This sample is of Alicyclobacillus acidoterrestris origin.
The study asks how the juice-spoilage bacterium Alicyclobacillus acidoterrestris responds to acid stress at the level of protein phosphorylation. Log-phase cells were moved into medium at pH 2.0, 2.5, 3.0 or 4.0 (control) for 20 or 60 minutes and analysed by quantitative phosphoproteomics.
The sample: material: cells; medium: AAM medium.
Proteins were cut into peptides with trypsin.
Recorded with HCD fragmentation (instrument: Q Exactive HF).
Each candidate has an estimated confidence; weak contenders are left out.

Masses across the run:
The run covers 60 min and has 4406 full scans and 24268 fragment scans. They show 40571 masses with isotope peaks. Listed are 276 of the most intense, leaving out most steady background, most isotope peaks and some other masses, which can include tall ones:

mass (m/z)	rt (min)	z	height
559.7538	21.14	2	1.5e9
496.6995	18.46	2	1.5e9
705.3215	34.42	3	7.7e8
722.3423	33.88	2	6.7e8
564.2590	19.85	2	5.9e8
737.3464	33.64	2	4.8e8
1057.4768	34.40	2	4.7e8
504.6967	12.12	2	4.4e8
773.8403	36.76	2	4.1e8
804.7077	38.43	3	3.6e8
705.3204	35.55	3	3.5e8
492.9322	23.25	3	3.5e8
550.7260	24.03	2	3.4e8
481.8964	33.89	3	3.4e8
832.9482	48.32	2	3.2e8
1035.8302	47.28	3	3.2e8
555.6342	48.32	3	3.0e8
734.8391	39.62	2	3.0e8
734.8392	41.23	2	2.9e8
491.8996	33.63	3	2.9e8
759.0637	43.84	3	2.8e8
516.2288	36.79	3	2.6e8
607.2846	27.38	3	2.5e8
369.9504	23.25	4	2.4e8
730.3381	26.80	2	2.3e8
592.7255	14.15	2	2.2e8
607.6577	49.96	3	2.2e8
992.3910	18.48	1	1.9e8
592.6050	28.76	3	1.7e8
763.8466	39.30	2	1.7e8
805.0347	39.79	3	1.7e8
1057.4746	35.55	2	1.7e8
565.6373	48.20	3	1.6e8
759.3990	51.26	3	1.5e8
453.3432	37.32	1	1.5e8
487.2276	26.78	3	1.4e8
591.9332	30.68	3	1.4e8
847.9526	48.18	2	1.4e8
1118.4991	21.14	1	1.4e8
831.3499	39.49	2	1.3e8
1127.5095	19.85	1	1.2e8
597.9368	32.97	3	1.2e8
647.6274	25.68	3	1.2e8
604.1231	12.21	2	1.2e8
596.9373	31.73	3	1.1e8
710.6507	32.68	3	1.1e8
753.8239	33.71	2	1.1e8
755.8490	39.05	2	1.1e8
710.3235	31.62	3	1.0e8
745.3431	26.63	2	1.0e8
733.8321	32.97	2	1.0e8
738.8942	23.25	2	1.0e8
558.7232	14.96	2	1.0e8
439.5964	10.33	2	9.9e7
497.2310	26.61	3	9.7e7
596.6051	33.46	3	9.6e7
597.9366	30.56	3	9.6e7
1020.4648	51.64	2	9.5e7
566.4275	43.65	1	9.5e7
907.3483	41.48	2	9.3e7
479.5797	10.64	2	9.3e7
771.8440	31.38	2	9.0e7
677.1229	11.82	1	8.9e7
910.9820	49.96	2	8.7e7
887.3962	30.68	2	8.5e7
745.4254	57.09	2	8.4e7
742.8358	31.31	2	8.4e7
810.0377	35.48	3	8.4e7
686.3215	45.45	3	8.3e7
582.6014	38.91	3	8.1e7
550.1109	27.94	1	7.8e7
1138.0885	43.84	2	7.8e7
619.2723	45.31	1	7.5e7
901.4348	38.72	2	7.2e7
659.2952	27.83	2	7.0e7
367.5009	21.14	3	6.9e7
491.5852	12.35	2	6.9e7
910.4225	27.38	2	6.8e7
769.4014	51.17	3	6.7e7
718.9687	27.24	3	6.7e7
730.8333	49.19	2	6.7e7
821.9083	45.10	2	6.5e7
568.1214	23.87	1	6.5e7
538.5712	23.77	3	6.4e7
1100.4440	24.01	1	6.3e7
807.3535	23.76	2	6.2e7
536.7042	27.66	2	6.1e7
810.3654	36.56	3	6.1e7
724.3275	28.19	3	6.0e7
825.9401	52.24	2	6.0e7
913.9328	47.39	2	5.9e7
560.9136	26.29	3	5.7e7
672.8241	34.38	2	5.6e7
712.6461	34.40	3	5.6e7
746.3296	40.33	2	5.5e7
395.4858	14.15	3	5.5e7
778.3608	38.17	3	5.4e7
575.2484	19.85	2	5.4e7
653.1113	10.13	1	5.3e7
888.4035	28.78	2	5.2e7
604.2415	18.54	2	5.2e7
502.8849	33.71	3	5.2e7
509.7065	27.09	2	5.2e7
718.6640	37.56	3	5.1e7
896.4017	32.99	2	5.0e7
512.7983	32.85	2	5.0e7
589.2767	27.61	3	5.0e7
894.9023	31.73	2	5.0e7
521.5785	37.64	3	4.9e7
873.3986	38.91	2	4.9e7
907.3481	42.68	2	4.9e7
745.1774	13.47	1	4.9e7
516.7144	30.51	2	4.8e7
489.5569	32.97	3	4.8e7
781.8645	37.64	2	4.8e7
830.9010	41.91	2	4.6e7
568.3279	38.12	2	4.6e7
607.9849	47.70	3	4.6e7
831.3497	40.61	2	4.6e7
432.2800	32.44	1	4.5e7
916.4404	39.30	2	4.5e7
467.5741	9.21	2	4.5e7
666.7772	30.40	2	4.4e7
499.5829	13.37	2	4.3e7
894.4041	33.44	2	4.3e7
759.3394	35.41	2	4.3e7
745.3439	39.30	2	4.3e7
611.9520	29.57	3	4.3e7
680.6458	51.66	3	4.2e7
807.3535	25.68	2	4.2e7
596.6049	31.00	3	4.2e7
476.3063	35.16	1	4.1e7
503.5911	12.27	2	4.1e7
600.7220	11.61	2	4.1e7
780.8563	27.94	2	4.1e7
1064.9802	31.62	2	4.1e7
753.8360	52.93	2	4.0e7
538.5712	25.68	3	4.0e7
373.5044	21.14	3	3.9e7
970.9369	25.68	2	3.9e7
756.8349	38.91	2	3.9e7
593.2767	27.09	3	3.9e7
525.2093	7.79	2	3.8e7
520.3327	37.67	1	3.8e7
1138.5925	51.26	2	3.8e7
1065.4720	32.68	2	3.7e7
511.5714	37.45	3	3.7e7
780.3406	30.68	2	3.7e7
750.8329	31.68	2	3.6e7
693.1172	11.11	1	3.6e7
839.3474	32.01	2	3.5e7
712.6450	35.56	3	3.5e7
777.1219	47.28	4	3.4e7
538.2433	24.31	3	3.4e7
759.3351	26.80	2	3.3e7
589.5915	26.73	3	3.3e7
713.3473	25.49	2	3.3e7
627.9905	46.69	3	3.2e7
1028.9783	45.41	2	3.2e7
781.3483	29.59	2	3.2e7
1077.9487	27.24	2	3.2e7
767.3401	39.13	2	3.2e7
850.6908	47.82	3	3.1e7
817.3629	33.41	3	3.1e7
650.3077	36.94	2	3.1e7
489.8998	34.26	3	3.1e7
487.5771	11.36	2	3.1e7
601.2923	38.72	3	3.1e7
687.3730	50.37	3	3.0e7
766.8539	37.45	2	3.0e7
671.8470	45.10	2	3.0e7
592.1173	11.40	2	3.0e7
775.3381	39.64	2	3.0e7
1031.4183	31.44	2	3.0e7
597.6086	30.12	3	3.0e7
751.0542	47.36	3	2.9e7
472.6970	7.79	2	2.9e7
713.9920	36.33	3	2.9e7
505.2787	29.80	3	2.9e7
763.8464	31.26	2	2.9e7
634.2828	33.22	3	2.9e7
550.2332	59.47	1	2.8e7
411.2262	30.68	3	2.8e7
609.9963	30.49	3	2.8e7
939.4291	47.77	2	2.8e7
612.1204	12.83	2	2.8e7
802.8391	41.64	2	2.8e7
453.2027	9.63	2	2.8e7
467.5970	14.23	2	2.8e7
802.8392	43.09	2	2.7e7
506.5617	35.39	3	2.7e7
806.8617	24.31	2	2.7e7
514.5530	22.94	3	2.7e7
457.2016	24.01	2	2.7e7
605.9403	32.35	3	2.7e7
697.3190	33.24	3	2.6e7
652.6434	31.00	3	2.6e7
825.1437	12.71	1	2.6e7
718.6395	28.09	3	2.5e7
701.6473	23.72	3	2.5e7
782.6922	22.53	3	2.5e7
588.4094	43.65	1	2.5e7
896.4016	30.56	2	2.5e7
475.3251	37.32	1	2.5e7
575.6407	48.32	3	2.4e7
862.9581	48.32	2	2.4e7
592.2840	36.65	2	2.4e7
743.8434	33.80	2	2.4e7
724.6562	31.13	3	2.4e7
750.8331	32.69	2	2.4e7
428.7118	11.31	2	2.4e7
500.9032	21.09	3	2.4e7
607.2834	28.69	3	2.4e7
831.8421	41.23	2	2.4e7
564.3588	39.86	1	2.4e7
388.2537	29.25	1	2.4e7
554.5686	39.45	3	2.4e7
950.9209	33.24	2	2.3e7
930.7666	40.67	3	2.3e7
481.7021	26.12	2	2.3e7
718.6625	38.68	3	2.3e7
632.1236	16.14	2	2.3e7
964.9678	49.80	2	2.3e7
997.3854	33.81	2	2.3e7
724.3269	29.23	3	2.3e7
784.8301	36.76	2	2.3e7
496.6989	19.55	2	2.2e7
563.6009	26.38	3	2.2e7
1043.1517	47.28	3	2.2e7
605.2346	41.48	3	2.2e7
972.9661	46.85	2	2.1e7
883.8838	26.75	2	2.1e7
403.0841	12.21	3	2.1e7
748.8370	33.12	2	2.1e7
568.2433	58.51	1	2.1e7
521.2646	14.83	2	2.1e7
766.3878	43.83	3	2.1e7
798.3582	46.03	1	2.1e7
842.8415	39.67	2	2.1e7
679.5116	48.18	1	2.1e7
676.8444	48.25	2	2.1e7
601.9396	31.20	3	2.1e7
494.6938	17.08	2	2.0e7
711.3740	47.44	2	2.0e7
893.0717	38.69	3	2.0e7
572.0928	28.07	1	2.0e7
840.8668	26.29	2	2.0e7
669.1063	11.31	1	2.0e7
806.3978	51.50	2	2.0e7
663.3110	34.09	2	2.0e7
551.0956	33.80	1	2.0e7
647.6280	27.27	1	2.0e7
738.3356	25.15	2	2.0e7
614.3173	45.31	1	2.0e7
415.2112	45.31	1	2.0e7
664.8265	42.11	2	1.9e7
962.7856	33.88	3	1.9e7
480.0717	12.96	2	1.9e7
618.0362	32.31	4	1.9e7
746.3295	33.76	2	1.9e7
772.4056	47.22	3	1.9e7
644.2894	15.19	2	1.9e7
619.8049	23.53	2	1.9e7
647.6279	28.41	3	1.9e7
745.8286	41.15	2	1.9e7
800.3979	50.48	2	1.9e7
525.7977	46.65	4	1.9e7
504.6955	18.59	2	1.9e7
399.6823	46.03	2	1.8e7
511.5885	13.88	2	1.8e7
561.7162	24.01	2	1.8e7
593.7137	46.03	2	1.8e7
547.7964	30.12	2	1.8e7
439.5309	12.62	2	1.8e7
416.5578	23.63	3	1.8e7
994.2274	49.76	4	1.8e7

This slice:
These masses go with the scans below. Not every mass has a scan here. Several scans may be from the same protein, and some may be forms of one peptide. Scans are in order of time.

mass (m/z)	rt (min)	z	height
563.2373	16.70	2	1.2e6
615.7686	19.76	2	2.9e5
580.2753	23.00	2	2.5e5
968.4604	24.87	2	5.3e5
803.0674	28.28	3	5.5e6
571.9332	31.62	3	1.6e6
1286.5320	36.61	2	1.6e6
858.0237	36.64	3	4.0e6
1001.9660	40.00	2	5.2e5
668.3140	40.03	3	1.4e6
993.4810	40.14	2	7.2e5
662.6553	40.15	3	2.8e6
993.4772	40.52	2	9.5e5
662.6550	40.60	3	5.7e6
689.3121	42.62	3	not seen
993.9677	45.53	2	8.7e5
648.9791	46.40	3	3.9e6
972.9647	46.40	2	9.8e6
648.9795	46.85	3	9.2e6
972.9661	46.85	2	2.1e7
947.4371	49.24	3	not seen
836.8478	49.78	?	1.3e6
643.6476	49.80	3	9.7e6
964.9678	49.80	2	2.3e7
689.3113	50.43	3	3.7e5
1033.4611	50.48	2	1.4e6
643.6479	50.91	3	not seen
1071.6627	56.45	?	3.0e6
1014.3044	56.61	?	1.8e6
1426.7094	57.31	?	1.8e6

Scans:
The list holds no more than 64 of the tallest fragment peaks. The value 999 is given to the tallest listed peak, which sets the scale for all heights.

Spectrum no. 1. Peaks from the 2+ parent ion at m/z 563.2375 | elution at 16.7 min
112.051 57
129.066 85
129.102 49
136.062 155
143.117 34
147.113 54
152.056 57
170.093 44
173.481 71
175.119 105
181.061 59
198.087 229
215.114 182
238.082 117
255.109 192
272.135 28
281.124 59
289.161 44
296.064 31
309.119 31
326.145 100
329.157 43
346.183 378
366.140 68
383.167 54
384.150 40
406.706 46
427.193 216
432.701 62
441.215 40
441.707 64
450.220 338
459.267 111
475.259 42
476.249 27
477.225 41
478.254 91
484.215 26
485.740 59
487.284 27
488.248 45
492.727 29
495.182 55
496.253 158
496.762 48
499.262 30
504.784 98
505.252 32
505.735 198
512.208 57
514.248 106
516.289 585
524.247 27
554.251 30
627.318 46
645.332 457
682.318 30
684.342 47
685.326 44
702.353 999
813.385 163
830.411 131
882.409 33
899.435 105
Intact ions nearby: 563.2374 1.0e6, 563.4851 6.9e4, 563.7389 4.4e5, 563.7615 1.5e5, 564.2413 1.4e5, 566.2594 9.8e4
Assignments:
mz,ion
175.12,y1 +R
289.16,y2 +N
346.18,y3 +G
459.27,y4 +L
516.29,y5 +G
645.33,y6 +E
702.35,y7 +G
830.41,y8 +Q
129.07,b2 +GA
296.06,b3 +S[+79.9663]
272.14,y2-NH3
329.16,y3-NH3
499.26,y5-NH3
627.32,y6-H2O
684.34,y7-H2O
685.33,y7-NH3
813.39,y8-NH3
406.71,y8-H2O(2+)
899.44,y9-H3PO4
450.22,y9-H3PO4(2+)
485.74,y10-H3PO4(2+)
198.09,b3-H3PO4
326.15,b4-H3PO4
383.17,b5-H3PO4
512.21,b6-H3PO4
682.32,b8-H3PO4
514.25,p-H3PO4(2+)
Best hit: GAS[+79.9663]QGEGLGNR
Reliability: 99%
Other contenders: none

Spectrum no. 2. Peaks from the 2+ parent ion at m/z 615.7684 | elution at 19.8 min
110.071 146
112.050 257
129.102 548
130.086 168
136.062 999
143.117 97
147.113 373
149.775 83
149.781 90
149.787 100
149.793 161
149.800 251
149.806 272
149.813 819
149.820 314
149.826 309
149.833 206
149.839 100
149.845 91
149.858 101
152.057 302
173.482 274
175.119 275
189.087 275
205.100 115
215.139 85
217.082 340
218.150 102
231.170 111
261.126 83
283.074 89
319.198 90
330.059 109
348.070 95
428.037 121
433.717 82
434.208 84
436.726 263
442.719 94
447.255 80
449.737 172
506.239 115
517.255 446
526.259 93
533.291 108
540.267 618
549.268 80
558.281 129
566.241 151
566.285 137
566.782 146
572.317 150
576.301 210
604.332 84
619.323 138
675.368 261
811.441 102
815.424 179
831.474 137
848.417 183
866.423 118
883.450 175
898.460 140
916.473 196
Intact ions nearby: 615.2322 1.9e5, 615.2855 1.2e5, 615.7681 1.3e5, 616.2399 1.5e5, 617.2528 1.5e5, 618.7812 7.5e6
Assignments:
mz,ion
147.11,y1 +K
218.15,y2 +A
319.20,y3 +T
447.26,y4 +Q
576.30,y5 +E
675.37,y6 +V
217.08,b2 +SE
129.10,y1-H2O
130.09,y1-NH3
815.42,y8-H3PO4
916.47,y9-H3PO4
189.09,a2
566.78,p-H3PO4(2+)
Best hit: SETS[+79.9663]AVEQTAK
Reliability: 85%
Other contenders: SET[+79.9663]SAVEQTAK, 10%
The doubt is over which residue is modified.

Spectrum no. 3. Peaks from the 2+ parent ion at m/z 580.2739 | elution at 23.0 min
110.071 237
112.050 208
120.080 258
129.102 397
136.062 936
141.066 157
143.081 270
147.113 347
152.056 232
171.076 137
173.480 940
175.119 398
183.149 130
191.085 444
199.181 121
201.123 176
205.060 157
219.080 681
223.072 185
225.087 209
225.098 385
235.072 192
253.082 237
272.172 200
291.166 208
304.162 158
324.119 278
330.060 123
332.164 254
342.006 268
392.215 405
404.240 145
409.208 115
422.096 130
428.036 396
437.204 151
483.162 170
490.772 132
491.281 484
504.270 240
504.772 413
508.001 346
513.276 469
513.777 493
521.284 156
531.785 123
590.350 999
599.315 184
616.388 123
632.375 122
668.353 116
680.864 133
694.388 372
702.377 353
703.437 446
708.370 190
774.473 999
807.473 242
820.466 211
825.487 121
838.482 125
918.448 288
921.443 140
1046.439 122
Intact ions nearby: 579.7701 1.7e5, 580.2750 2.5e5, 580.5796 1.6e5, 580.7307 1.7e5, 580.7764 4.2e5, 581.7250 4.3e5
Assignments:
mz,ion
147.11,y1 +K
291.17,y3 +SG
392.22,y4 +T
491.28,y5 +V
590.35,y6 +V
703.44,y7 +I
774.47,y8 +A
219.08,b2 +MS
129.10,y1-H2O
191.09,a2
Best hit: MSS[+79.9663]AIVVTSGK
Reliability: 65%
Other contenders: MS[+79.9663]SAIVVTSGK, 35%
The doubt is over which residue is modified.

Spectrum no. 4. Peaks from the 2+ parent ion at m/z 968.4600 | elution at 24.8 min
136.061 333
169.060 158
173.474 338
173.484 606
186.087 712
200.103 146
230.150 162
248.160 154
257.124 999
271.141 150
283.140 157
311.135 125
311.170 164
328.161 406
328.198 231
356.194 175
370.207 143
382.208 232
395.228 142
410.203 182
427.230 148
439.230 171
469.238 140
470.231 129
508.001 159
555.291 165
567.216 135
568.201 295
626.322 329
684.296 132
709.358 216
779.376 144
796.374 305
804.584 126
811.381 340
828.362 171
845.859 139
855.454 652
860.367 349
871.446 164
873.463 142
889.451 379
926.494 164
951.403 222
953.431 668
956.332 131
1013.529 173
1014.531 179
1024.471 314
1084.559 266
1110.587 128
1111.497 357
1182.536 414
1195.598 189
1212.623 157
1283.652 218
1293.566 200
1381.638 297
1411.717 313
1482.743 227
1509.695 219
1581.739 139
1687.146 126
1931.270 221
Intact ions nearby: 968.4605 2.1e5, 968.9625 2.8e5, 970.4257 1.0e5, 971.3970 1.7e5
Assignments:
mz,ion
684.30,y5
953.43,y8 +PTA
1024.47,y9 +A
1111.50,y10 +S
1182.54,y11 +A
1381.64,y13 +AQ
1509.70,y15 +GA
186.09,b2 +GQ
257.12,b3 +A
356.19,b4 +V
427.23,b5 +A
555.29,b7 +GA
626.32,b8 +A
230.15,y2-H3PO4
567.22,y4-H2O
568.20,y4-NH3
855.45,y8-H3PO4
926.49,y9-H3PO4
1013.53,y10-H3PO4
1084.56,y11-H3PO4
1212.62,y12-H3PO4
1293.57,y12-NH3
1283.65,y13-H3PO4
1411.72,y15-H3PO4
1482.74,y16-H3PO4
169.06,b2-NH3
410.20,b5-NH3
328.20,a4
200.10,internal-QA
271.14,internal-AAQ
328.16,internal-GAAQ
370.21,internal-QAVA
1014.53,y10-H3PO4+i
Best hit: GQAVAGAAQASAPTAVQET[+79.9663]K
Reliability: 99%
Other contenders: none

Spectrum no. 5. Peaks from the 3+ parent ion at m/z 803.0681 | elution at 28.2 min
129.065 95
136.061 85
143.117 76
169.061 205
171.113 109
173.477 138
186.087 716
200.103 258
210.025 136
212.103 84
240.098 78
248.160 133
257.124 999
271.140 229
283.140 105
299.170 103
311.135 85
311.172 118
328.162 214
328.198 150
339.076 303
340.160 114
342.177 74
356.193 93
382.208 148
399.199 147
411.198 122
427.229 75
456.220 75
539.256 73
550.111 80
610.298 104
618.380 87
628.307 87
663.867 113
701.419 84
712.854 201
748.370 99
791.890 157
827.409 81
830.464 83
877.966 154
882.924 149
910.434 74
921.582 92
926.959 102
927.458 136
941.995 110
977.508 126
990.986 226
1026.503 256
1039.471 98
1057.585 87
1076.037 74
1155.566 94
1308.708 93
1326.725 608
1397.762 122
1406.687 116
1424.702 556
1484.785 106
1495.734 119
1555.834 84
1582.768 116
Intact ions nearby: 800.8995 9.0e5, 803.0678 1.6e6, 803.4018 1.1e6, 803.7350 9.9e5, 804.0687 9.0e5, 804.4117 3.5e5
Against scan 4, this peptide measures about 471.28 Da heavier. Shared peaks include scan 4's b2, b3, b4 and b5. Shifted by that mass: that scan's y5 to 1155.57 (y9 here), y8 to 1424.70 (y12 here), y9 to 1495.73 (y13 here), y10 to 1582.77 (y14 here).
Assignments:
mz,ion
248.16,y2 +TK
618.38,y5 +KEL
1155.57,y9
1424.70,y12 +PTA
712.85,y12(2+)
1495.73,y13 +A
748.37,y13(2+)
1582.77,y14 +S
791.89,y14(2+)
827.41,y15(2+) +A
926.96,y17(2+) +AQ
990.99,y19(2+) +GA
1026.50,y20(2+) +A
1076.04,y21(2+) +V
186.09,b2 +GQ
257.12,b3 +A
356.19,b4 +V
427.23,b5 +A
701.42,y6-H3PO4
830.46,y7-H3PO4
910.43,y7-H2O
1039.47,y8-NH3
1057.59,y9-H3PO4
1326.73,y12-H3PO4
1406.69,y12-H2O
663.87,y12-H3PO4(2+)
1397.76,y13-H3PO4
1484.79,y14-H3PO4
1555.83,y15-H3PO4
882.92,y16-NH3(2+)
877.97,y17-H3PO4(2+)
942.00,y19-H3PO4(2+)
977.51,y20-H3PO4(2+)
169.06,b2-NH3
240.10,b3-NH3
328.20,a4
129.07,internal-AG
143.12,internal-AV-CO
171.11,internal-AV
200.10,internal-QA
271.14,internal-AAQ
299.17,internal-QAV
328.16,internal-GAAQ
342.18,internal-AAQA
927.46,y17(2+)+i
Best hit: GQAVAGAAQASAPTAVQET[+79.9663]KELTK
Reliability: 98%
Other contenders: none

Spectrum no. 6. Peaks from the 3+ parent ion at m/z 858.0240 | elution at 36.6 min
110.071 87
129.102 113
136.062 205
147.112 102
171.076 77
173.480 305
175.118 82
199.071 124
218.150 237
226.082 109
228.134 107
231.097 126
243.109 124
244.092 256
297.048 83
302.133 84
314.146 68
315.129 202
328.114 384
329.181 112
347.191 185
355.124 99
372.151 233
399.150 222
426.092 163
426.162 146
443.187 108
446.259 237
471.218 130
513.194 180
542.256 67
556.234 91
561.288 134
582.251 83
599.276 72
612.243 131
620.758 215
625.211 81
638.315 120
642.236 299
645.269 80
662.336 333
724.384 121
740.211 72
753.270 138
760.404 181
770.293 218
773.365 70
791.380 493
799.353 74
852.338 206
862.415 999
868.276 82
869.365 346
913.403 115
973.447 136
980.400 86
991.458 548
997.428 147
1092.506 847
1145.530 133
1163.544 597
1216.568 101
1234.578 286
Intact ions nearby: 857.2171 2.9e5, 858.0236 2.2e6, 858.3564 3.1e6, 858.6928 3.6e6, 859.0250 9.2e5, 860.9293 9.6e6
Assignments:
mz,ion
147.11,y1 +K
218.15,y2 +A
347.19,y3 +E
446.26,y4 +V
561.29,y5 +D
662.34,y6 +T
791.38,y7 +E
862.42,y8 +A
991.46,y9 +E
1092.51,y10 +T
1163.54,y11 +A
1234.58,y12 +A
297.05,b2 +S[+79.9663]E
426.09,b3 +E
740.21,b6 +ANE
868.28,b7 +Q
129.10,y1-H2O
329.18,y3-H2O
773.37,y7-H2O
973.45,y9-H2O
1145.53,y11-H2O
1216.57,y12-H2O
199.07,b2-H3PO4
328.11,b3-H3PO4
399.15,b4-H3PO4
513.19,b5-H3PO4
642.24,b6-H3PO4
770.29,b7-H3PO4
869.37,b8-H3PO4
997.43,b9-H3PO4
852.34,p-NH3(3+)
226.08,internal-NE-H2O
228.13,internal-QV
231.10,internal-TE
243.11,internal-QN
244.09,internal-NE
302.13,internal-ATE
315.13,internal-EAN
372.15,internal-NEQ
443.19,internal-ANEQ
471.22,internal-NEQV
Best hit: S[+79.9663]EEANEQVQNEAATEAETDVEAK
Reliability: 99%
Other contenders: none

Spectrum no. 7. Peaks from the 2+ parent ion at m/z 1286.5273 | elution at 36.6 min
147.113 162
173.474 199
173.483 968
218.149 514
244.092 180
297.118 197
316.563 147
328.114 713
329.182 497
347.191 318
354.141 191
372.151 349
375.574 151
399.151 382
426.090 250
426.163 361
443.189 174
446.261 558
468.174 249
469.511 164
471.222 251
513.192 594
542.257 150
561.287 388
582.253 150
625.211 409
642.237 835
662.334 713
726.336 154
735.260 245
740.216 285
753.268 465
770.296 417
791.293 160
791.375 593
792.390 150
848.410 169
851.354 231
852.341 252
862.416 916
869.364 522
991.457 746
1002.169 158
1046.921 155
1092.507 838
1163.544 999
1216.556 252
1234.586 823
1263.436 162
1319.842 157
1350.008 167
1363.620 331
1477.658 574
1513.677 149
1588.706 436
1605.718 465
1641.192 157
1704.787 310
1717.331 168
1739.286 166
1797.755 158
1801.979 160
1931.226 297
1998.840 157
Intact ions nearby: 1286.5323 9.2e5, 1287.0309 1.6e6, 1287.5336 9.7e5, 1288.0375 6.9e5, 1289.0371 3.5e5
The same neutral mass as scan 6, in a different charge state and at about the same time. Recurring here: scan 6's y5, y6, y7, y8, y9, y10, y11 and y12.
Assignments:
mz,ion
147.11,y1 +K
218.15,y2 +A
347.19,y3 +E
446.26,y4 +V
561.29,y5 +D
662.33,y6 +T
791.38,y7 +E
862.42,y8 +A
991.46,y9 +E
1092.51,y10 +T
1163.54,y11 +A
1234.59,y12 +A
1363.62,y13 +E
1477.66,y14 +N
1605.72,y15 +Q
1704.79,y16 +V
426.09,b3 +S[+79.9663]EE
740.22,b6 +ANE
329.18,y3-H2O
1216.56,y12-H2O
1588.71,y15-NH3
328.11,b3-H3PO4
399.15,b4-H3PO4
513.19,b5-H3PO4
642.24,b6-H3PO4
770.30,b7-H3PO4
869.36,b8-H3PO4
244.09,internal-NE
354.14,internal-NEQ-H2O
372.15,internal-NEQ
443.19,internal-ANEQ
471.22,internal-NEQV
Best hit: S[+79.9663]EEANEQVQNEAATEAETDVEAK
Reliability: 99%
Other contenders: none

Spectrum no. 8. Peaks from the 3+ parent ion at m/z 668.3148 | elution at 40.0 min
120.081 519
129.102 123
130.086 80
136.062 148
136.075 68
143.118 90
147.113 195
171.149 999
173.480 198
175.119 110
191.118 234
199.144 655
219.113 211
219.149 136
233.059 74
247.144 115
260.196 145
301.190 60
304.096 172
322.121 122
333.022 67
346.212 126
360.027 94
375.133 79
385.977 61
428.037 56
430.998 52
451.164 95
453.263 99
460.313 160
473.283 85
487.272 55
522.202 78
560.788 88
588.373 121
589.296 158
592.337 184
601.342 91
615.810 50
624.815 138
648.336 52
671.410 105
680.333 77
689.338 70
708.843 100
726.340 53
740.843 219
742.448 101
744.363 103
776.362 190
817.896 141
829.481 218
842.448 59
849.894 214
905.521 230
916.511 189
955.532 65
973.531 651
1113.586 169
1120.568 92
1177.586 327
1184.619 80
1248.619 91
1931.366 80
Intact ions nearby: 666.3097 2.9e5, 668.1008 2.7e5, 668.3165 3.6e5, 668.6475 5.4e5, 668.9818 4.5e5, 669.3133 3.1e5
Assignments:
mz,ion
147.11,y1 +K
260.20,y2 +L
460.31,y4 +SI
588.37,y6 +GA
199.14,b2 +VV
346.21,b3 +F
129.10,y1-H2O
130.09,y1-NH3
671.41,y7-CH4SO
742.45,y8-CH4SO
829.48,y9-CH4SO
916.51,y10-CH4SO
973.53,y11-CH4SO
171.15,a2
120.08,Imm-F
Best hit: VVFAC[+57.0215]EAGMGSSAM[+15.9949]GASILK picked at isotope +1
Reliability: 50%
Other contenders: VVFAC[+57.0215]EAGM[+15.9949]GSSAMGASILK picked at isotope +1, 35%
The doubt is over which residue is modified.

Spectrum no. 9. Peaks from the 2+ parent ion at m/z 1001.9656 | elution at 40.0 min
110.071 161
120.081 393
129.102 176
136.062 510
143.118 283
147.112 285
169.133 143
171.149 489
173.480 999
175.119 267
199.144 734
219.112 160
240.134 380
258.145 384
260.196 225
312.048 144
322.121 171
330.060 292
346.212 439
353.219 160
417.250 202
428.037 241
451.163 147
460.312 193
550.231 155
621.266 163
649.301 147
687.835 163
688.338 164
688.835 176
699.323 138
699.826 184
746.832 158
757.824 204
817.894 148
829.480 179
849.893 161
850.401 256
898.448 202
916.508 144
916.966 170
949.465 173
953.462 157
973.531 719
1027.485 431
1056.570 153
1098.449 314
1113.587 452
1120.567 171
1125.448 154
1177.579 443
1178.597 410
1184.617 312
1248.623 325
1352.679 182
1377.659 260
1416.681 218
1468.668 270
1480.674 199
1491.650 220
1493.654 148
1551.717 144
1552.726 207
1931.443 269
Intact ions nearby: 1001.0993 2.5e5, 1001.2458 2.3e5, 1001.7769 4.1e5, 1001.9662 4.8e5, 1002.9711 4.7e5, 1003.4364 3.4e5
Assignments:
mz,ion
147.11,y1 +K
260.20,y2 +L
460.31,y4 +SI
199.14,b2 +VV
346.21,b3 +F
417.25,b4 +A
129.10,y1-H2O
171.15,a2
120.08,Imm-F
Best hit: VVFAC[+57.0215]EAGM[+15.9949]GSSAMGASILK picked at isotope +1
Reliability: 40%
Other contenders: VVFAC[+57.0215]EAGMGSSAM[+15.9949]GASILK picked at isotope +1, 25%; something unlisted, 35%
The doubt is over which residue is modified.

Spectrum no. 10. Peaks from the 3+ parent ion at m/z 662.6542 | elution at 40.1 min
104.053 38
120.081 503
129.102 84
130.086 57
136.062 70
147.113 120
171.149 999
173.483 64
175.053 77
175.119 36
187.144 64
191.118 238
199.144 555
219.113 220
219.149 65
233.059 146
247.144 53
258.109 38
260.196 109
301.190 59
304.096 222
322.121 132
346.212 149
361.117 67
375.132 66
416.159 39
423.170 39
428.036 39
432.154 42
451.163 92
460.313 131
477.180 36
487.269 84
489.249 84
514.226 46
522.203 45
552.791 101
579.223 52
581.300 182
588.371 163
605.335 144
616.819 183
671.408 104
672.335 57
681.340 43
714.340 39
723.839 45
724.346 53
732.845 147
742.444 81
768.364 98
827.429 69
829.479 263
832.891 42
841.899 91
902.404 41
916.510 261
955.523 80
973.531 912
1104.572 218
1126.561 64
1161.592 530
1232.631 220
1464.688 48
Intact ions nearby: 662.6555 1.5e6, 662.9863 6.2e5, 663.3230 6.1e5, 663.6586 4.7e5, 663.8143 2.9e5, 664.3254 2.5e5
Assignments:
mz,ion
147.11,y1 +K
260.20,y2 +L
187.14,y3(2+) +I
460.31,y4 +S
588.37,y6 +GA
199.14,b2 +VV
346.21,b3 +F
129.10,y1-H2O
130.09,y1-NH3
171.15,a2
258.11,internal-EAG
361.12,internal-AC[+57.0215]E
432.15,internal-AC[+57.0215]EA
104.05,Imm-M
120.08,Imm-F
Best hit: VVFAC[+57.0215]EAGMGSSAMGASILK
Reliability: 90%
Other contenders: none

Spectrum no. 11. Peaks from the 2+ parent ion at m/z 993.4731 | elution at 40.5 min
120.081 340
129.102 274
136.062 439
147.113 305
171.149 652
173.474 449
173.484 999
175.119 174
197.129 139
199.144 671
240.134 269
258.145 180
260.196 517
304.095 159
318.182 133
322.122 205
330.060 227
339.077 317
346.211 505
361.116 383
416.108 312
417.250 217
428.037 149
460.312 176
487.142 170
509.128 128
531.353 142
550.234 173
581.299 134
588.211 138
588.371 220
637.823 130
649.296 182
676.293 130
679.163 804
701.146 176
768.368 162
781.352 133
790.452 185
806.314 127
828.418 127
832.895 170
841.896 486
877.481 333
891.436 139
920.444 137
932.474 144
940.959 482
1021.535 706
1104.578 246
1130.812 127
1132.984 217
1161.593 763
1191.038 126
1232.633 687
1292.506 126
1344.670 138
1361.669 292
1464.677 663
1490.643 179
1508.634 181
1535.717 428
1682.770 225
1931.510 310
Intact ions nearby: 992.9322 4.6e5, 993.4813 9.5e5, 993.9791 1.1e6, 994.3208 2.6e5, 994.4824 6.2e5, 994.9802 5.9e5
Same neutral mass as scan 10, in a different charge state and at about the same time. Shared peaks include that scan's b2, b3, y1, y2, y4 and y6.
Assignments:
mz,ion
147.11,y1 +K
260.20,y2 +L
460.31,y4 +SI
531.35,y5 +A
588.37,y6 +G
790.45,y8 +AM
877.48,y9 +S
1021.54,y11 +GS
199.14,b2 +VV
346.21,b3 +F
417.25,b4 +A
129.10,y1-H2O
1508.63,b16-H2O
171.15,a2
318.18,internal-VFA
361.12,internal-AC[+57.0215]E
120.08,Imm-F
Best hit: VVFAC[+57.0215]EAGMGSSAMGASILK
Reliability: 99%
Other contenders: none

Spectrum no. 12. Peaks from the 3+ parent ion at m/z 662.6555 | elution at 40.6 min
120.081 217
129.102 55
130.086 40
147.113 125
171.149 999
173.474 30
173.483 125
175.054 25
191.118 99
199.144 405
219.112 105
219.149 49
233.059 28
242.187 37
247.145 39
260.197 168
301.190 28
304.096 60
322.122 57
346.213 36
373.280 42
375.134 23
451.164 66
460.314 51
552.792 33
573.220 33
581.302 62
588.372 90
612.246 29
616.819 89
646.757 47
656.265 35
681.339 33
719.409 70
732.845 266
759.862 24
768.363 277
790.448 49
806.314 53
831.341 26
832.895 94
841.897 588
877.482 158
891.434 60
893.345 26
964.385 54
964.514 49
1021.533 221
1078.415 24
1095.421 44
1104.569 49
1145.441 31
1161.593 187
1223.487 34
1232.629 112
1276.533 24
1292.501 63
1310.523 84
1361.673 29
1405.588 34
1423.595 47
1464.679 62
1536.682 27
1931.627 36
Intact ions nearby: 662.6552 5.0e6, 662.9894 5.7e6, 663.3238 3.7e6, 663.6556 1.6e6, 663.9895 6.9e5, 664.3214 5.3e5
Same precursor as scan 10. Recurring here: that scan's b2, b3, y1, y2, y4 and y6.
Assignments:
mz,ion
147.11,y1 +K
260.20,y2 +L
373.28,y3 +I
460.31,y4 +S
588.37,y6 +GA
719.41,y7 +M
790.45,y8 +A
877.48,y9 +S
964.51,y10 +S
1021.53,y11 +G
199.14,b2 +VV
346.21,b3 +F
129.10,y1-H2O
130.09,y1-NH3
242.19,y2-H2O
171.15,a2
191.12,internal-FA-CO
219.11,internal-FA
219.15,internal-VF-CO
247.15,internal-VF
120.08,Imm-F
Best hit: VVFAC[+57.0215]EAGMGSSAMGASILK
Reliability: 99%
Other contenders: none

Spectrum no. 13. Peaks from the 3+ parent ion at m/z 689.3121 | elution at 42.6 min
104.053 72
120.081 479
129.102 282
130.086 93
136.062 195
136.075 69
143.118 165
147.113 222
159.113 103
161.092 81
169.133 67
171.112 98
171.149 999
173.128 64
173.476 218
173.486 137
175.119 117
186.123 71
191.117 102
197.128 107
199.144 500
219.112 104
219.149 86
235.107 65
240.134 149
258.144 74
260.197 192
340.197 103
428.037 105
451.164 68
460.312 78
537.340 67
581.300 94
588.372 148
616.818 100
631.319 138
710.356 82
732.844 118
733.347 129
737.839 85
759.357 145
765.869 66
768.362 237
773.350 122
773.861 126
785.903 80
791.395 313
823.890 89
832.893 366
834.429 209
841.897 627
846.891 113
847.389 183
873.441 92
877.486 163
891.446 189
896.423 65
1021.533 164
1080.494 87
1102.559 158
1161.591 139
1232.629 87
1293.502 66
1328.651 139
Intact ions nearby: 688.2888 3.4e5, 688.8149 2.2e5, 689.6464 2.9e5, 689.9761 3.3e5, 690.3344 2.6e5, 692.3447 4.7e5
Against scan 12, the neutral mass is about 79.97 Da heavier. The peaks in common include scan 12's b2, y1, y2, y4, y6 and y9.
Assignments:
mz,ion
147.11,y1 +K
260.20,y2 +L
460.31,y4 +SI
588.37,y6 +GA
877.49,y9 +SAM
199.14,b2 +VV
129.10,y1-H2O
130.09,y1-NH3
759.36,b7-H2O
171.15,a2
104.05,Imm-M
120.08,Imm-F
Best hit: VVFAC[+57.0215]EAGMGS[+79.9663]SAMGASILK
Reliability: 80%
Other contenders: VVFAC[+57.0215]EAGMGSS[+79.9663]AMGASILK, 5%
The doubt is over which residue is modified.

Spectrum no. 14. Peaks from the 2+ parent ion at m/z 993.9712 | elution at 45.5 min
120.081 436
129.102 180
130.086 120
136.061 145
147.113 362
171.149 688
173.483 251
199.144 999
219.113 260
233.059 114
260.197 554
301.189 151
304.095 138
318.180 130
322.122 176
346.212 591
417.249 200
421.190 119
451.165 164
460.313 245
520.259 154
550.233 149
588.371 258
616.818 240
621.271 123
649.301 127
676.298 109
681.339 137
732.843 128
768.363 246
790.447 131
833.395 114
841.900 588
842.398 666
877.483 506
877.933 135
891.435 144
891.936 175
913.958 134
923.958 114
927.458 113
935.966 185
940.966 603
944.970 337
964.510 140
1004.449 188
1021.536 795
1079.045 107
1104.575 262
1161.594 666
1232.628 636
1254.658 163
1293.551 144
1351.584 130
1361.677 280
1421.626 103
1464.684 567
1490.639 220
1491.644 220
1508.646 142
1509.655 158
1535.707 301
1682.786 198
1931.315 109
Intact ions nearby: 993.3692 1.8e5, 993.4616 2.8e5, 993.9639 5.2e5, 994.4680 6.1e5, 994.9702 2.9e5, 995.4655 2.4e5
Assignments:
mz,ion
147.11,y1 +K
260.20,y2 +L
460.31,y4 +SI
588.37,y6 +GA
790.45,y8 +AM
877.48,y9 +S
964.51,y10 +S
1021.54,y11 +G
199.14,b2 +VV
346.21,b3 +F
417.25,b4 +A
129.10,y1-H2O
130.09,y1-NH3
171.15,a2
318.18,internal-VFA
120.08,Imm-F
Best hit: VVFAC[+57.0215]EAGMGSSAMGASILK picked at isotope +1
Reliability: 99%
Other contenders: none

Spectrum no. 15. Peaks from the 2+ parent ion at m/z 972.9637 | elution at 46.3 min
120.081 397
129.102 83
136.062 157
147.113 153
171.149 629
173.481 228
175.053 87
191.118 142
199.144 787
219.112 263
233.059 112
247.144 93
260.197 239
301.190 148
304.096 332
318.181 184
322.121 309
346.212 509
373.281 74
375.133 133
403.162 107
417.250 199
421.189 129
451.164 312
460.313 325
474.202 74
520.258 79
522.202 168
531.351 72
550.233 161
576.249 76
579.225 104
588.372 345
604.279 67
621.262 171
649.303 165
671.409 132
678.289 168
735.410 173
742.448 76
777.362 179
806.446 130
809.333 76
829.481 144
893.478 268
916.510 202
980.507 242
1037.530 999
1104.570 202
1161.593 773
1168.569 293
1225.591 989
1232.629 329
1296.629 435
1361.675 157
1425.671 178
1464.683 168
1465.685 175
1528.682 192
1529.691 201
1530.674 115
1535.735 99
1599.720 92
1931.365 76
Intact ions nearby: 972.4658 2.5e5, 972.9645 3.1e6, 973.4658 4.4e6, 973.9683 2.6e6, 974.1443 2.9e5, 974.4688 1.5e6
Against scan 11, the neutral mass is about 41.02 Da lighter. Shared peaks include that scan's b2, b3, b4, y1, y2, y4, y5 and y6. Shifted by that mass: that scan's y11 to 980.51 (y10 here).
Assignments:
mz,ion
147.11,y1 +K
260.20,y2 +L
373.28,y3 +I
460.31,y4 +S
531.35,y5 +A
588.37,y6 +G
735.41,y7 +M[+15.9949]
806.45,y8 +A
893.48,y9 +S
980.51,y10 +S
1037.53,y11 +G
1168.57,y12 +M
1225.59,y13 +G
1296.63,y14 +A
1425.67,y15 +E
1528.68,y16 +C
1599.72,y17 +A
199.14,b2 +VV
346.21,b3 +F
417.25,b4 +A
520.26,b5 +C
649.30,b6 +E
777.36,b8 +AG
129.10,y1-H2O
671.41,y7-CH4SO
742.45,y8-CH4SO
829.48,y9-CH4SO
916.51,y10-CH4SO
1104.57,y12-CH4SO
1161.59,y13-CH4SO
1232.63,y14-CH4SO
1361.68,y15-CH4SO
1464.68,y16-CH4SO
171.15,a2
175.05,internal-AC
191.12,internal-FA-CO
219.11,internal-FA
233.06,internal-CE
247.14,internal-VF
304.10,internal-ACE
318.18,internal-VFA
322.12,internal-FAC
375.13,internal-ACEA
421.19,internal-VFAC
451.16,internal-FACE
120.08,Imm-F
1465.69,y16-CH4SO+i
1529.69,y16+i
Best hit: VVFACEAGMGSSAM[+15.9949]GASILK
Reliability: 99%
Other contenders: none

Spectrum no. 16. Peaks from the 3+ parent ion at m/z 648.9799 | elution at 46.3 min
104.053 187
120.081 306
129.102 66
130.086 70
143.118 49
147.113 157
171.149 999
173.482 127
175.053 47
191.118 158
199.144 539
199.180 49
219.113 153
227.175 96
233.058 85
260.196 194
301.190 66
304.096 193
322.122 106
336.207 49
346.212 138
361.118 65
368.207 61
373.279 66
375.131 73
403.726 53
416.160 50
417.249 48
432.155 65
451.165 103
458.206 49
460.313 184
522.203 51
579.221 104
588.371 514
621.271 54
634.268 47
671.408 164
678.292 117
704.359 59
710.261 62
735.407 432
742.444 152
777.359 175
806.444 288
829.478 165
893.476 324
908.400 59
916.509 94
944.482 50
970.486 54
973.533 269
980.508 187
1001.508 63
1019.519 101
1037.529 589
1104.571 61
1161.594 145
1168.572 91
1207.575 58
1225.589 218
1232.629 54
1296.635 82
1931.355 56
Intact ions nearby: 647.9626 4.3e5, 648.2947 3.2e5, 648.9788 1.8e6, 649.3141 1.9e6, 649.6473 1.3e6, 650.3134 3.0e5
The same neutral mass as scan 15, in a different charge state and at about the same time. Recurring here: scan 15's y7, y8, y9, y10, y11, y12, y13 and y14.
Assignments:
mz,ion
147.11,y1 +K
260.20,y2 +L
373.28,y3 +I
460.31,y4 +S
588.37,y6 +GA
735.41,y7 +M[+15.9949]
368.21,y7(2+)
806.44,y8 +A
403.73,y8(2+)
893.48,y9 +S
980.51,y10 +S
1037.53,y11 +G
1168.57,y12 +M
1225.59,y13 +G
1296.64,y14 +A
199.14,b2 +VV
346.21,b3 +F
417.25,b4 +A
777.36,b8
908.40,b9 +M
129.10,y1-H2O
130.09,y1-NH3
671.41,y7-CH4SO
336.21,y7-CH4SO(2+)
742.44,y8-CH4SO
829.48,y9-CH4SO
916.51,y10-CH4SO
973.53,y11-CH4SO
1019.52,y11-H2O
1104.57,y12-CH4SO
1161.59,y13-CH4SO
1207.58,y13-H2O
1232.63,y14-CH4SO
171.15,a2
175.05,internal-AC
191.12,internal-FA-CO
199.18,internal-IL-CO
219.11,internal-FA
227.18,internal-IL
233.06,internal-CE
304.10,internal-ACE
322.12,internal-FAC
361.12,internal-CEAG
375.13,internal-ACEA
451.17,internal-FACE
104.05,Imm-M
120.08,Imm-F
Best hit: VVFACEAGMGSSAM[+15.9949]GASILK
Reliability: 99%
Other contenders: none

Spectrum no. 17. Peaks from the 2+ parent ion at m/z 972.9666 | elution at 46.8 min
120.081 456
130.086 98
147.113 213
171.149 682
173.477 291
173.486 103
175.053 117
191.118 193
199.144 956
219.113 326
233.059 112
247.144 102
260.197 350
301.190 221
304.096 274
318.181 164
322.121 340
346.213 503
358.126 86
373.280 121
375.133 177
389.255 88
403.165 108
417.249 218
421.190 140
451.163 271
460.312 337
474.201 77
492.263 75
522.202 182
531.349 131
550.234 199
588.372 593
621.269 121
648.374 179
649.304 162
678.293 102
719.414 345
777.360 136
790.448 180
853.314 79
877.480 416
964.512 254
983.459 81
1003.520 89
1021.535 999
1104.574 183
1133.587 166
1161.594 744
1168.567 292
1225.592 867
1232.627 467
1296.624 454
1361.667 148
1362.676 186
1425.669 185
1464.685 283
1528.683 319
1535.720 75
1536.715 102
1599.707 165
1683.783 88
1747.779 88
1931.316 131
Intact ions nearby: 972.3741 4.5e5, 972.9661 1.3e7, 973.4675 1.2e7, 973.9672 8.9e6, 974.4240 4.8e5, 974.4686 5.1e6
The same neutral mass as scan 16, in a different charge state. A modification may sit on another residue here, which would move the fragments between the two sites. Shared peaks include scan 16's y1, y2, y3, y4, y6, y12, y13 and y14.
Assignments:
mz,ion
147.11,y1 +K
260.20,y2 +L
373.28,y3 +I
460.31,y4 +S
531.35,y5 +A
588.37,y6 +G
719.41,y7 +M
790.45,y8 +A
877.48,y9 +S
964.51,y10 +S
1021.54,y11 +G
1168.57,y12 +M[+15.9949]
1225.59,y13 +G
1296.62,y14 +A
1425.67,y15 +E
1528.68,y16 +C
1599.71,y17 +A
199.14,b2 +VV
346.21,b3 +F
417.25,b4 +A
649.30,b6 +CE
777.36,b8 +AG
130.09,y1-NH3
1003.52,y11-H2O
1104.57,y12-CH4SO
1161.59,y13-CH4SO
1232.63,y14-CH4SO
1361.67,y15-CH4SO
1464.69,y16-CH4SO
1535.72,y17-CH4SO
171.15,a2
389.26,a4
175.05,internal-AC
191.12,internal-FA-CO
219.11,internal-FA
233.06,internal-CE
247.14,internal-VF
304.10,internal-ACE
318.18,internal-VFA
322.12,internal-FAC
375.13,internal-ACEA
421.19,internal-VFAC
451.16,internal-FACE
120.08,Imm-F
1362.68,y15-CH4SO+i
1536.72,y17-CH4SO+i
Best hit: VVFACEAGM[+15.9949]GSSAMGASILK
Reliability: 99%
Other contenders: none

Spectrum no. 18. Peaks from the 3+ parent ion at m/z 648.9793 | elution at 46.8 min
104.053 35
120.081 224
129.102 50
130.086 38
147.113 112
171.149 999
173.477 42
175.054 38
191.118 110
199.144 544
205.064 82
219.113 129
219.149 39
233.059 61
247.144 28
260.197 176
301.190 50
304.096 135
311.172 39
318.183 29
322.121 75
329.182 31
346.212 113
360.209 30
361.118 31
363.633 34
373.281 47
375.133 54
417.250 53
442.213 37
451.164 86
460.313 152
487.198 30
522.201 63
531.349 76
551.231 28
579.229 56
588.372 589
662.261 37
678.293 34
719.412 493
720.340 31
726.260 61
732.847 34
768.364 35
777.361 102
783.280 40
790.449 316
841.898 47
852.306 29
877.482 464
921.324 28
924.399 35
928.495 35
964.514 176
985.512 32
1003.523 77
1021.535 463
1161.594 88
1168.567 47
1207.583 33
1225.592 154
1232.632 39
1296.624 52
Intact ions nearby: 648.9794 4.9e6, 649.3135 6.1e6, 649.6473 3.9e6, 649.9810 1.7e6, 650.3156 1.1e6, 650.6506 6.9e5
Same precursor as scan 16. A modification may sit on another residue here, which would move the fragments between the two sites. Shared peaks include that scan's y1, y2, y3, y4, y6, y12, y13 and y14.
Assignments:
mz,ion
147.11,y1 +K
260.20,y2 +L
373.28,y3 +I
460.31,y4 +S
531.35,y5 +A
588.37,y6 +G
719.41,y7 +M
360.21,y7(2+)
790.45,y8 +A
877.48,y9 +S
964.51,y10 +S
1021.54,y11 +G
1168.57,y12 +M[+15.9949]
1225.59,y13 +G
1296.62,y14 +A
199.14,b2 +VV
346.21,b3 +F
417.25,b4 +A
720.34,b7 +CEA
777.36,b8 +G
924.40,b9 +M[+15.9949]
129.10,y1-H2O
130.09,y1-NH3
1003.52,y11-H2O
1161.59,y13-CH4SO
1207.58,y13-H2O
1232.63,y14-CH4SO
171.15,a2
175.05,internal-AC
191.12,internal-FA-CO
205.06,internal-GM[+15.9949]
219.11,internal-FA
219.15,internal-VF-CO
233.06,internal-CE
247.14,internal-VF
304.10,internal-ACE
318.18,internal-VFA
322.12,internal-FAC
329.18,internal-GASI
361.12,internal-CEAG
375.13,internal-ACEA
451.16,internal-FACE
104.05,Imm-M
120.08,Imm-F
Best hit: VVFACEAGM[+15.9949]GSSAMGASILK
Reliability: 99%
Other contenders: none

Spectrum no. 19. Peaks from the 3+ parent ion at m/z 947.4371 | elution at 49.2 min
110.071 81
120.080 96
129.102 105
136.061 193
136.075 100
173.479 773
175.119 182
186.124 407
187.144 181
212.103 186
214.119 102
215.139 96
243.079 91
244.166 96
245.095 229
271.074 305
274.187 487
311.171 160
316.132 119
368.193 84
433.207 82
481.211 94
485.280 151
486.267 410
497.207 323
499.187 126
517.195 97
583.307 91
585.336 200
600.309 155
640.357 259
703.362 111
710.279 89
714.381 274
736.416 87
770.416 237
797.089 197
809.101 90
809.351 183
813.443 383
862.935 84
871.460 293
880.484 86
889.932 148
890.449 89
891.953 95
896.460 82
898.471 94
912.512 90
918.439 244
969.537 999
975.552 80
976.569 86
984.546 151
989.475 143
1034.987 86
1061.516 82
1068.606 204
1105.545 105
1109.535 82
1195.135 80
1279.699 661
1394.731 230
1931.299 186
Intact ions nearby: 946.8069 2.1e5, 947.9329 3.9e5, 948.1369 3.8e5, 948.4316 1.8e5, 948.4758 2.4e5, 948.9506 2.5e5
Assignments:
mz,ion
175.12,y1 +R
274.19,y2 +V
486.27,y4 +PD
585.34,y5 +V
714.38,y6 +E
813.44,y7 +V
912.51,y8 +V
969.54,y9 +G
1068.61,y10 +V
1279.70,y12 +PN
640.36,y12(2+)
1394.73,y13 +D
311.17,internal-PNV
368.19,internal-PNVG
120.08,Imm-F
136.08,Imm-Y
Best hit: AGAEAANY[+79.9663]PFC[+57.0215]TIDPNVGVVEVPDVR
Reliability: 60%
Other contenders: AGAEAANYPFC[+57.0215]T[+79.9663]IDPNVGVVEVPDVR, 25%
The doubt is over which residue is modified.

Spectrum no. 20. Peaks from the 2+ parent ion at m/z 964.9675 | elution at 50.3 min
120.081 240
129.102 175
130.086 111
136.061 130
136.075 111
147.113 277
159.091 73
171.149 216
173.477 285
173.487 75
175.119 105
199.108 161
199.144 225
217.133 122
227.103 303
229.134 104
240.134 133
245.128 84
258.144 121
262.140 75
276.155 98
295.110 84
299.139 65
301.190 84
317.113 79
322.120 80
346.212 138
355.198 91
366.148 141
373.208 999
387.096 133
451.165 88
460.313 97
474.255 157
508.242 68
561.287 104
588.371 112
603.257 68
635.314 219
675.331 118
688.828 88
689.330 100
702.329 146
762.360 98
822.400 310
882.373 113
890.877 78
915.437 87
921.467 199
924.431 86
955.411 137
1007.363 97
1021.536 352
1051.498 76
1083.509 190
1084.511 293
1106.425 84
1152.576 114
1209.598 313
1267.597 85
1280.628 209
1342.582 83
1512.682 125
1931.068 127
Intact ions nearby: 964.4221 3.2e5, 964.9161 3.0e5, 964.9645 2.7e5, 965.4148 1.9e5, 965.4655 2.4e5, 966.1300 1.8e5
Against scan 11, this peptide measures about 57.01 Da lighter. Shared peaks include that scan's b2, b3, y1, y4, y6 and y11.
Assignments:
mz,ion
147.11,y1 +K
460.31,y4 +SIL
588.37,y6 +GA
1021.54,y11
1152.58,y12 +M
1209.60,y13 +G
1280.63,y14 +A
1512.68,y16 +CE
915.44,y19(2+) +VFA
199.14,b2 +VV
346.21,b3 +F
129.10,y1-H2O
130.09,y1-NH3
702.33,b7-H2O
171.15,a2
322.12,internal-FAC
451.17,internal-FACE
120.08,Imm-F
Best hit: VVFACEAGMGSSAMGASILK
Reliability: 99%
Other contenders: none

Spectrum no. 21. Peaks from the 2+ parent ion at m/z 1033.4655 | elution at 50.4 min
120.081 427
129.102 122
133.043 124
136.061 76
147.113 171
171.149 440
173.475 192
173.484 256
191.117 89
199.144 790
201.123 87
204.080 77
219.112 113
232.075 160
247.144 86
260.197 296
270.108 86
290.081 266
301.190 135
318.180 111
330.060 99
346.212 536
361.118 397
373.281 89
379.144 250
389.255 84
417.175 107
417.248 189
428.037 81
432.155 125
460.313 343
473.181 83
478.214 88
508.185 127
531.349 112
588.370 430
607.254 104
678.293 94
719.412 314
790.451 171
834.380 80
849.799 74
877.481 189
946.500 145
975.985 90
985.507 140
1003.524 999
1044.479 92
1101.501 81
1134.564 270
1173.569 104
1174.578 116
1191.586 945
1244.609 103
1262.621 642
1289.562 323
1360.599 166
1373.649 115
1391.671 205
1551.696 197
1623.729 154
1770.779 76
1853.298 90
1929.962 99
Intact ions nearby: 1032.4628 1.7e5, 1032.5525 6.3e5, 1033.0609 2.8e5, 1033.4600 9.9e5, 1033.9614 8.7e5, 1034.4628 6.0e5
Against scan 12, this peptide measures about 79.97 Da heavier. Shared peaks include that scan's y1, y2, y3, y4, y6, y7, y8 and y9. Moved by the same mass: that scan's y10 to 1044.48, y11 to 1101.50.
Assignments:
mz,ion
147.11,y1 +K
260.20,y2 +L
373.28,y3 +I
460.31,y4 +S
531.35,y5 +A
588.37,y6 +G
719.41,y7 +M
790.45,y8 +A
877.48,y9 +S
1044.48,y10 +S[+79.9663]
1101.50,y11 +G
1289.56,y13 +GM
1360.60,y14 +A
199.14,b2 +VV
346.21,b3 +F
417.25,b4 +A
834.38,b8
129.10,y1-H2O
946.50,y10-H3PO4
1003.52,y11-H3PO4
1134.56,y12-H3PO4
1191.59,y13-H3PO4
1262.62,y14-H3PO4
1391.67,y15-H3PO4
1551.70,y16-H3PO4
171.15,a2
389.26,a4
191.12,internal-FA-CO
201.12,internal-SI
204.08,internal-AC[+57.0215]-CO
219.11,internal-FA
232.08,internal-AC[+57.0215]
247.14,internal-VF
290.08,internal-C[+57.0215]E
318.18,internal-VFA
361.12,internal-AC[+57.0215]E
379.14,internal-FAC[+57.0215]
432.16,internal-AC[+57.0215]EA
478.21,internal-VFAC[+57.0215]
508.19,internal-FAC[+57.0215]E
120.08,Imm-F
133.04,Imm-C(cam)
Best hit: VVFAC[+57.0215]EAGMGS[+79.9663]SAMGASILK
Reliability: 95%
Other contenders: none

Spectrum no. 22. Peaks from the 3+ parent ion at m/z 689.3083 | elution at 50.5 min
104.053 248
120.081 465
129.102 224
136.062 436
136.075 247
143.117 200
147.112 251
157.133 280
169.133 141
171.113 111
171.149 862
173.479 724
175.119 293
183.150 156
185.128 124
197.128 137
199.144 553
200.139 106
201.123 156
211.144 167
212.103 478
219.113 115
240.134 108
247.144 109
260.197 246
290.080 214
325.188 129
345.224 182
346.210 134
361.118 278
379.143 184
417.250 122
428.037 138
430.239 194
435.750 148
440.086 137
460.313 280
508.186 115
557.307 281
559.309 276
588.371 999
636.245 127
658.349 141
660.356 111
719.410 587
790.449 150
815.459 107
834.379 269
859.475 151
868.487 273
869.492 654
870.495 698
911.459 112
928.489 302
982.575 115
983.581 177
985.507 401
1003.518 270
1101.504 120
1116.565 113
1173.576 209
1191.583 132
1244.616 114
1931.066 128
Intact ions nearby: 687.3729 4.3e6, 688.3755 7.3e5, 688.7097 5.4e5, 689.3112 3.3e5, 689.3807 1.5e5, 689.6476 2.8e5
Same neutral mass as scan 21, in a different charge state and at about the same time. A modification may sit on another residue here, which would move the fragments between the two sites. The peaks in common include that scan's b8, y1, y2, y4, y6, y7, y8 and y11.
Assignments:
mz,ion
147.11,y1 +K
260.20,y2 +L
460.31,y4 +SI
588.37,y6 +GA
719.41,y7 +M
790.45,y8 +A
1101.50,y11 +GSS[+79.9663]
199.14,b2 +VV
346.21,b3 +F
417.25,b4 +A
834.38,b8
129.10,y1-H2O
859.48,y9-H3PO4
430.24,y9-H3PO4(2+)
1003.52,y11-H3PO4
1191.58,y13-H3PO4
171.15,a2
361.12,internal-AC[+57.0215]E
379.14,internal-FAC[+57.0215]
508.19,internal-FAC[+57.0215]E
104.05,Imm-M
120.08,Imm-F
Best hit: VVFAC[+57.0215]EAGMGSS[+79.9663]AMGASILK
Reliability: 95%
Other contenders: VVFAC[+57.0215]EAGMGS[+79.9663]SAMGASILK, 5%
The doubt is over which residue is modified.

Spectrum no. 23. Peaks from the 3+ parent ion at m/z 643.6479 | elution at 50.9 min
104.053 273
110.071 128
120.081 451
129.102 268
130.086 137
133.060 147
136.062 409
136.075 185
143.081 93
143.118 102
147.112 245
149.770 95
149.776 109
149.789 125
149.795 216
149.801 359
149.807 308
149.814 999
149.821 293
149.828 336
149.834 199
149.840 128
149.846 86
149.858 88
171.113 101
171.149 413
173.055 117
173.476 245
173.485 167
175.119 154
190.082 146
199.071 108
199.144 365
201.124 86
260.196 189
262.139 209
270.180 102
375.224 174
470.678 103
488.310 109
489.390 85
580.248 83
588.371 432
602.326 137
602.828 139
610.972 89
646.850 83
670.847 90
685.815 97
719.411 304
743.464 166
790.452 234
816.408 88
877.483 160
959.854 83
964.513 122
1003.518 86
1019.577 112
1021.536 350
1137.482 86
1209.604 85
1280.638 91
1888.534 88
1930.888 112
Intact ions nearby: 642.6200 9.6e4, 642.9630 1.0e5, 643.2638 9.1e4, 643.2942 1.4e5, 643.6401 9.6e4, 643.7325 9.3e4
The same neutral mass as scan 20, in a different charge state. Shared peaks include that scan's b2, y1, y6, y11, y13 and y14.
Assignments:
mz,ion
147.11,y1 +K
260.20,y2 +L
588.37,y6
719.41,y7 +M
790.45,y8 +A
877.48,y9 +S
964.51,y10 +S
1021.54,y11 +G
1209.60,y13 +GM
1280.64,y14 +A
199.14,b2 +VV
129.10,y1-H2O
130.09,y1-NH3
1003.52,y11-H2O
171.15,a2
104.05,Imm-M
120.08,Imm-F
Best hit: VVFACEAGMGSSAMGASILK
Reliability: 99%
Other contenders: none

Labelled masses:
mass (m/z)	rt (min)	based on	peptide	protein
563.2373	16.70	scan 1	GAS[+79.9663]QGEGLGNR	ychF
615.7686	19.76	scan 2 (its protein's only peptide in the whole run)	SETS[+79.9663]AVEQTAK (site uncertain)	Response regulator transcription factor (T0BRG0) (rests on one peptide)
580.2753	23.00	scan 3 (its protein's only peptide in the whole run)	MSS[+79.9663]AIVVTSGK (site uncertain)	minD (rests on one peptide)
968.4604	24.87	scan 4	GQAVAGAAQASAPTAVQET[+79.9663]K	PTS system mannitol-specific EIICB component (T0CZM4)
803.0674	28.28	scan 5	GQAVAGAAQASAPTAVQET[+79.9663]KELTK	PTS system mannitol-specific EIICB component (T0CZM4)
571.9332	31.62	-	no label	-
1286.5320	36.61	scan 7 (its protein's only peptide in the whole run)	S[+79.9663]EEANEQVQNEAATEAETDVEAK	grpE (rests on one peptide)
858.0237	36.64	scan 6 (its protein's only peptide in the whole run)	S[+79.9663]EEANEQVQNEAATEAETDVEAK	grpE (rests on one peptide)
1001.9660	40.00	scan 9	VVFAC[+57.0215]EAGM[+15.9949]GSSAMGASILK picked at isotope +1 (only a guess)	PTS system mannitol-specific EIICB component (T0CZM4), if the peptide is right
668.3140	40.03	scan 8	VVFAC[+57.0215]EAGMGSSAM[+15.9949]GASILK picked at isotope +1 (site uncertain)	PTS system mannitol-specific EIICB component (T0CZM4)
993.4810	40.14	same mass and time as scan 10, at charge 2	VVFAC[+57.0215]EAGMGSSAMGASILK	PTS system mannitol-specific EIICB component (T0CZM4)
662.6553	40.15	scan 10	VVFAC[+57.0215]EAGMGSSAMGASILK	PTS system mannitol-specific EIICB component (T0CZM4)
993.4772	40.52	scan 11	VVFAC[+57.0215]EAGMGSSAMGASILK	PTS system mannitol-specific EIICB component (T0CZM4)
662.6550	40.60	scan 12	VVFAC[+57.0215]EAGMGSSAMGASILK	PTS system mannitol-specific EIICB component (T0CZM4)
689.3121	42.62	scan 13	VVFAC[+57.0215]EAGMGS[+79.9663]SAMGASILK (site uncertain)	PTS system mannitol-specific EIICB component (T0CZM4)
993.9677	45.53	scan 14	VVFAC[+57.0215]EAGMGSSAMGASILK picked at isotope +1	PTS system mannitol-specific EIICB component (T0CZM4)
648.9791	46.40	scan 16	VVFACEAGMGSSAM[+15.9949]GASILK	PTS system mannitol-specific EIICB component (T0CZM4)
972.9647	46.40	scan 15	VVFACEAGMGSSAM[+15.9949]GASILK	PTS system mannitol-specific EIICB component (T0CZM4)
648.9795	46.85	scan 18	VVFACEAGM[+15.9949]GSSAMGASILK	PTS system mannitol-specific EIICB component (T0CZM4)
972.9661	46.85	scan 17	VVFACEAGM[+15.9949]GSSAMGASILK	PTS system mannitol-specific EIICB component (T0CZM4)
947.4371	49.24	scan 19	AGAEAANY[+79.9663]PFC[+57.0215]TIDPNVGVVEVPDVR (site uncertain)	ychF
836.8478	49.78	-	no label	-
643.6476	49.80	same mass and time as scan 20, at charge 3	VVFACEAGMGSSAMGASILK	PTS system mannitol-specific EIICB component (T0CZM4)
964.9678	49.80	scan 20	VVFACEAGMGSSAMGASILK	PTS system mannitol-specific EIICB component (T0CZM4)
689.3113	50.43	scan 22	VVFAC[+57.0215]EAGMGSS[+79.9663]AMGASILK (site uncertain)	PTS system mannitol-specific EIICB component (T0CZM4)
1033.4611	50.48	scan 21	VVFAC[+57.0215]EAGMGS[+79.9663]SAMGASILK	PTS system mannitol-specific EIICB component (T0CZM4)
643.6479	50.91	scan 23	VVFACEAGMGSSAMGASILK	PTS system mannitol-specific EIICB component (T0CZM4)
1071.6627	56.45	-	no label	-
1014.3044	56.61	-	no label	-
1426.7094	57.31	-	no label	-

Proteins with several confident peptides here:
- Scans 1 and 19: 2 peptides of Ribosome-binding ATPase YchF (ychF, T0BZY0). These scans cover residues 25-50 and 79-89 of its 366 residues.
- Scans 4, 5, 8, 10, 11, 12, 13, 14, 15, 16, 17, 18, 20, 21, 22 and 23: 3 peptides of PTS system mannitol-specific EIICB component (K1I37_20545, T0CZM4). These scans cover residues 373-396 and 401-420 of its 489 residues. Scan 9 may belong here too.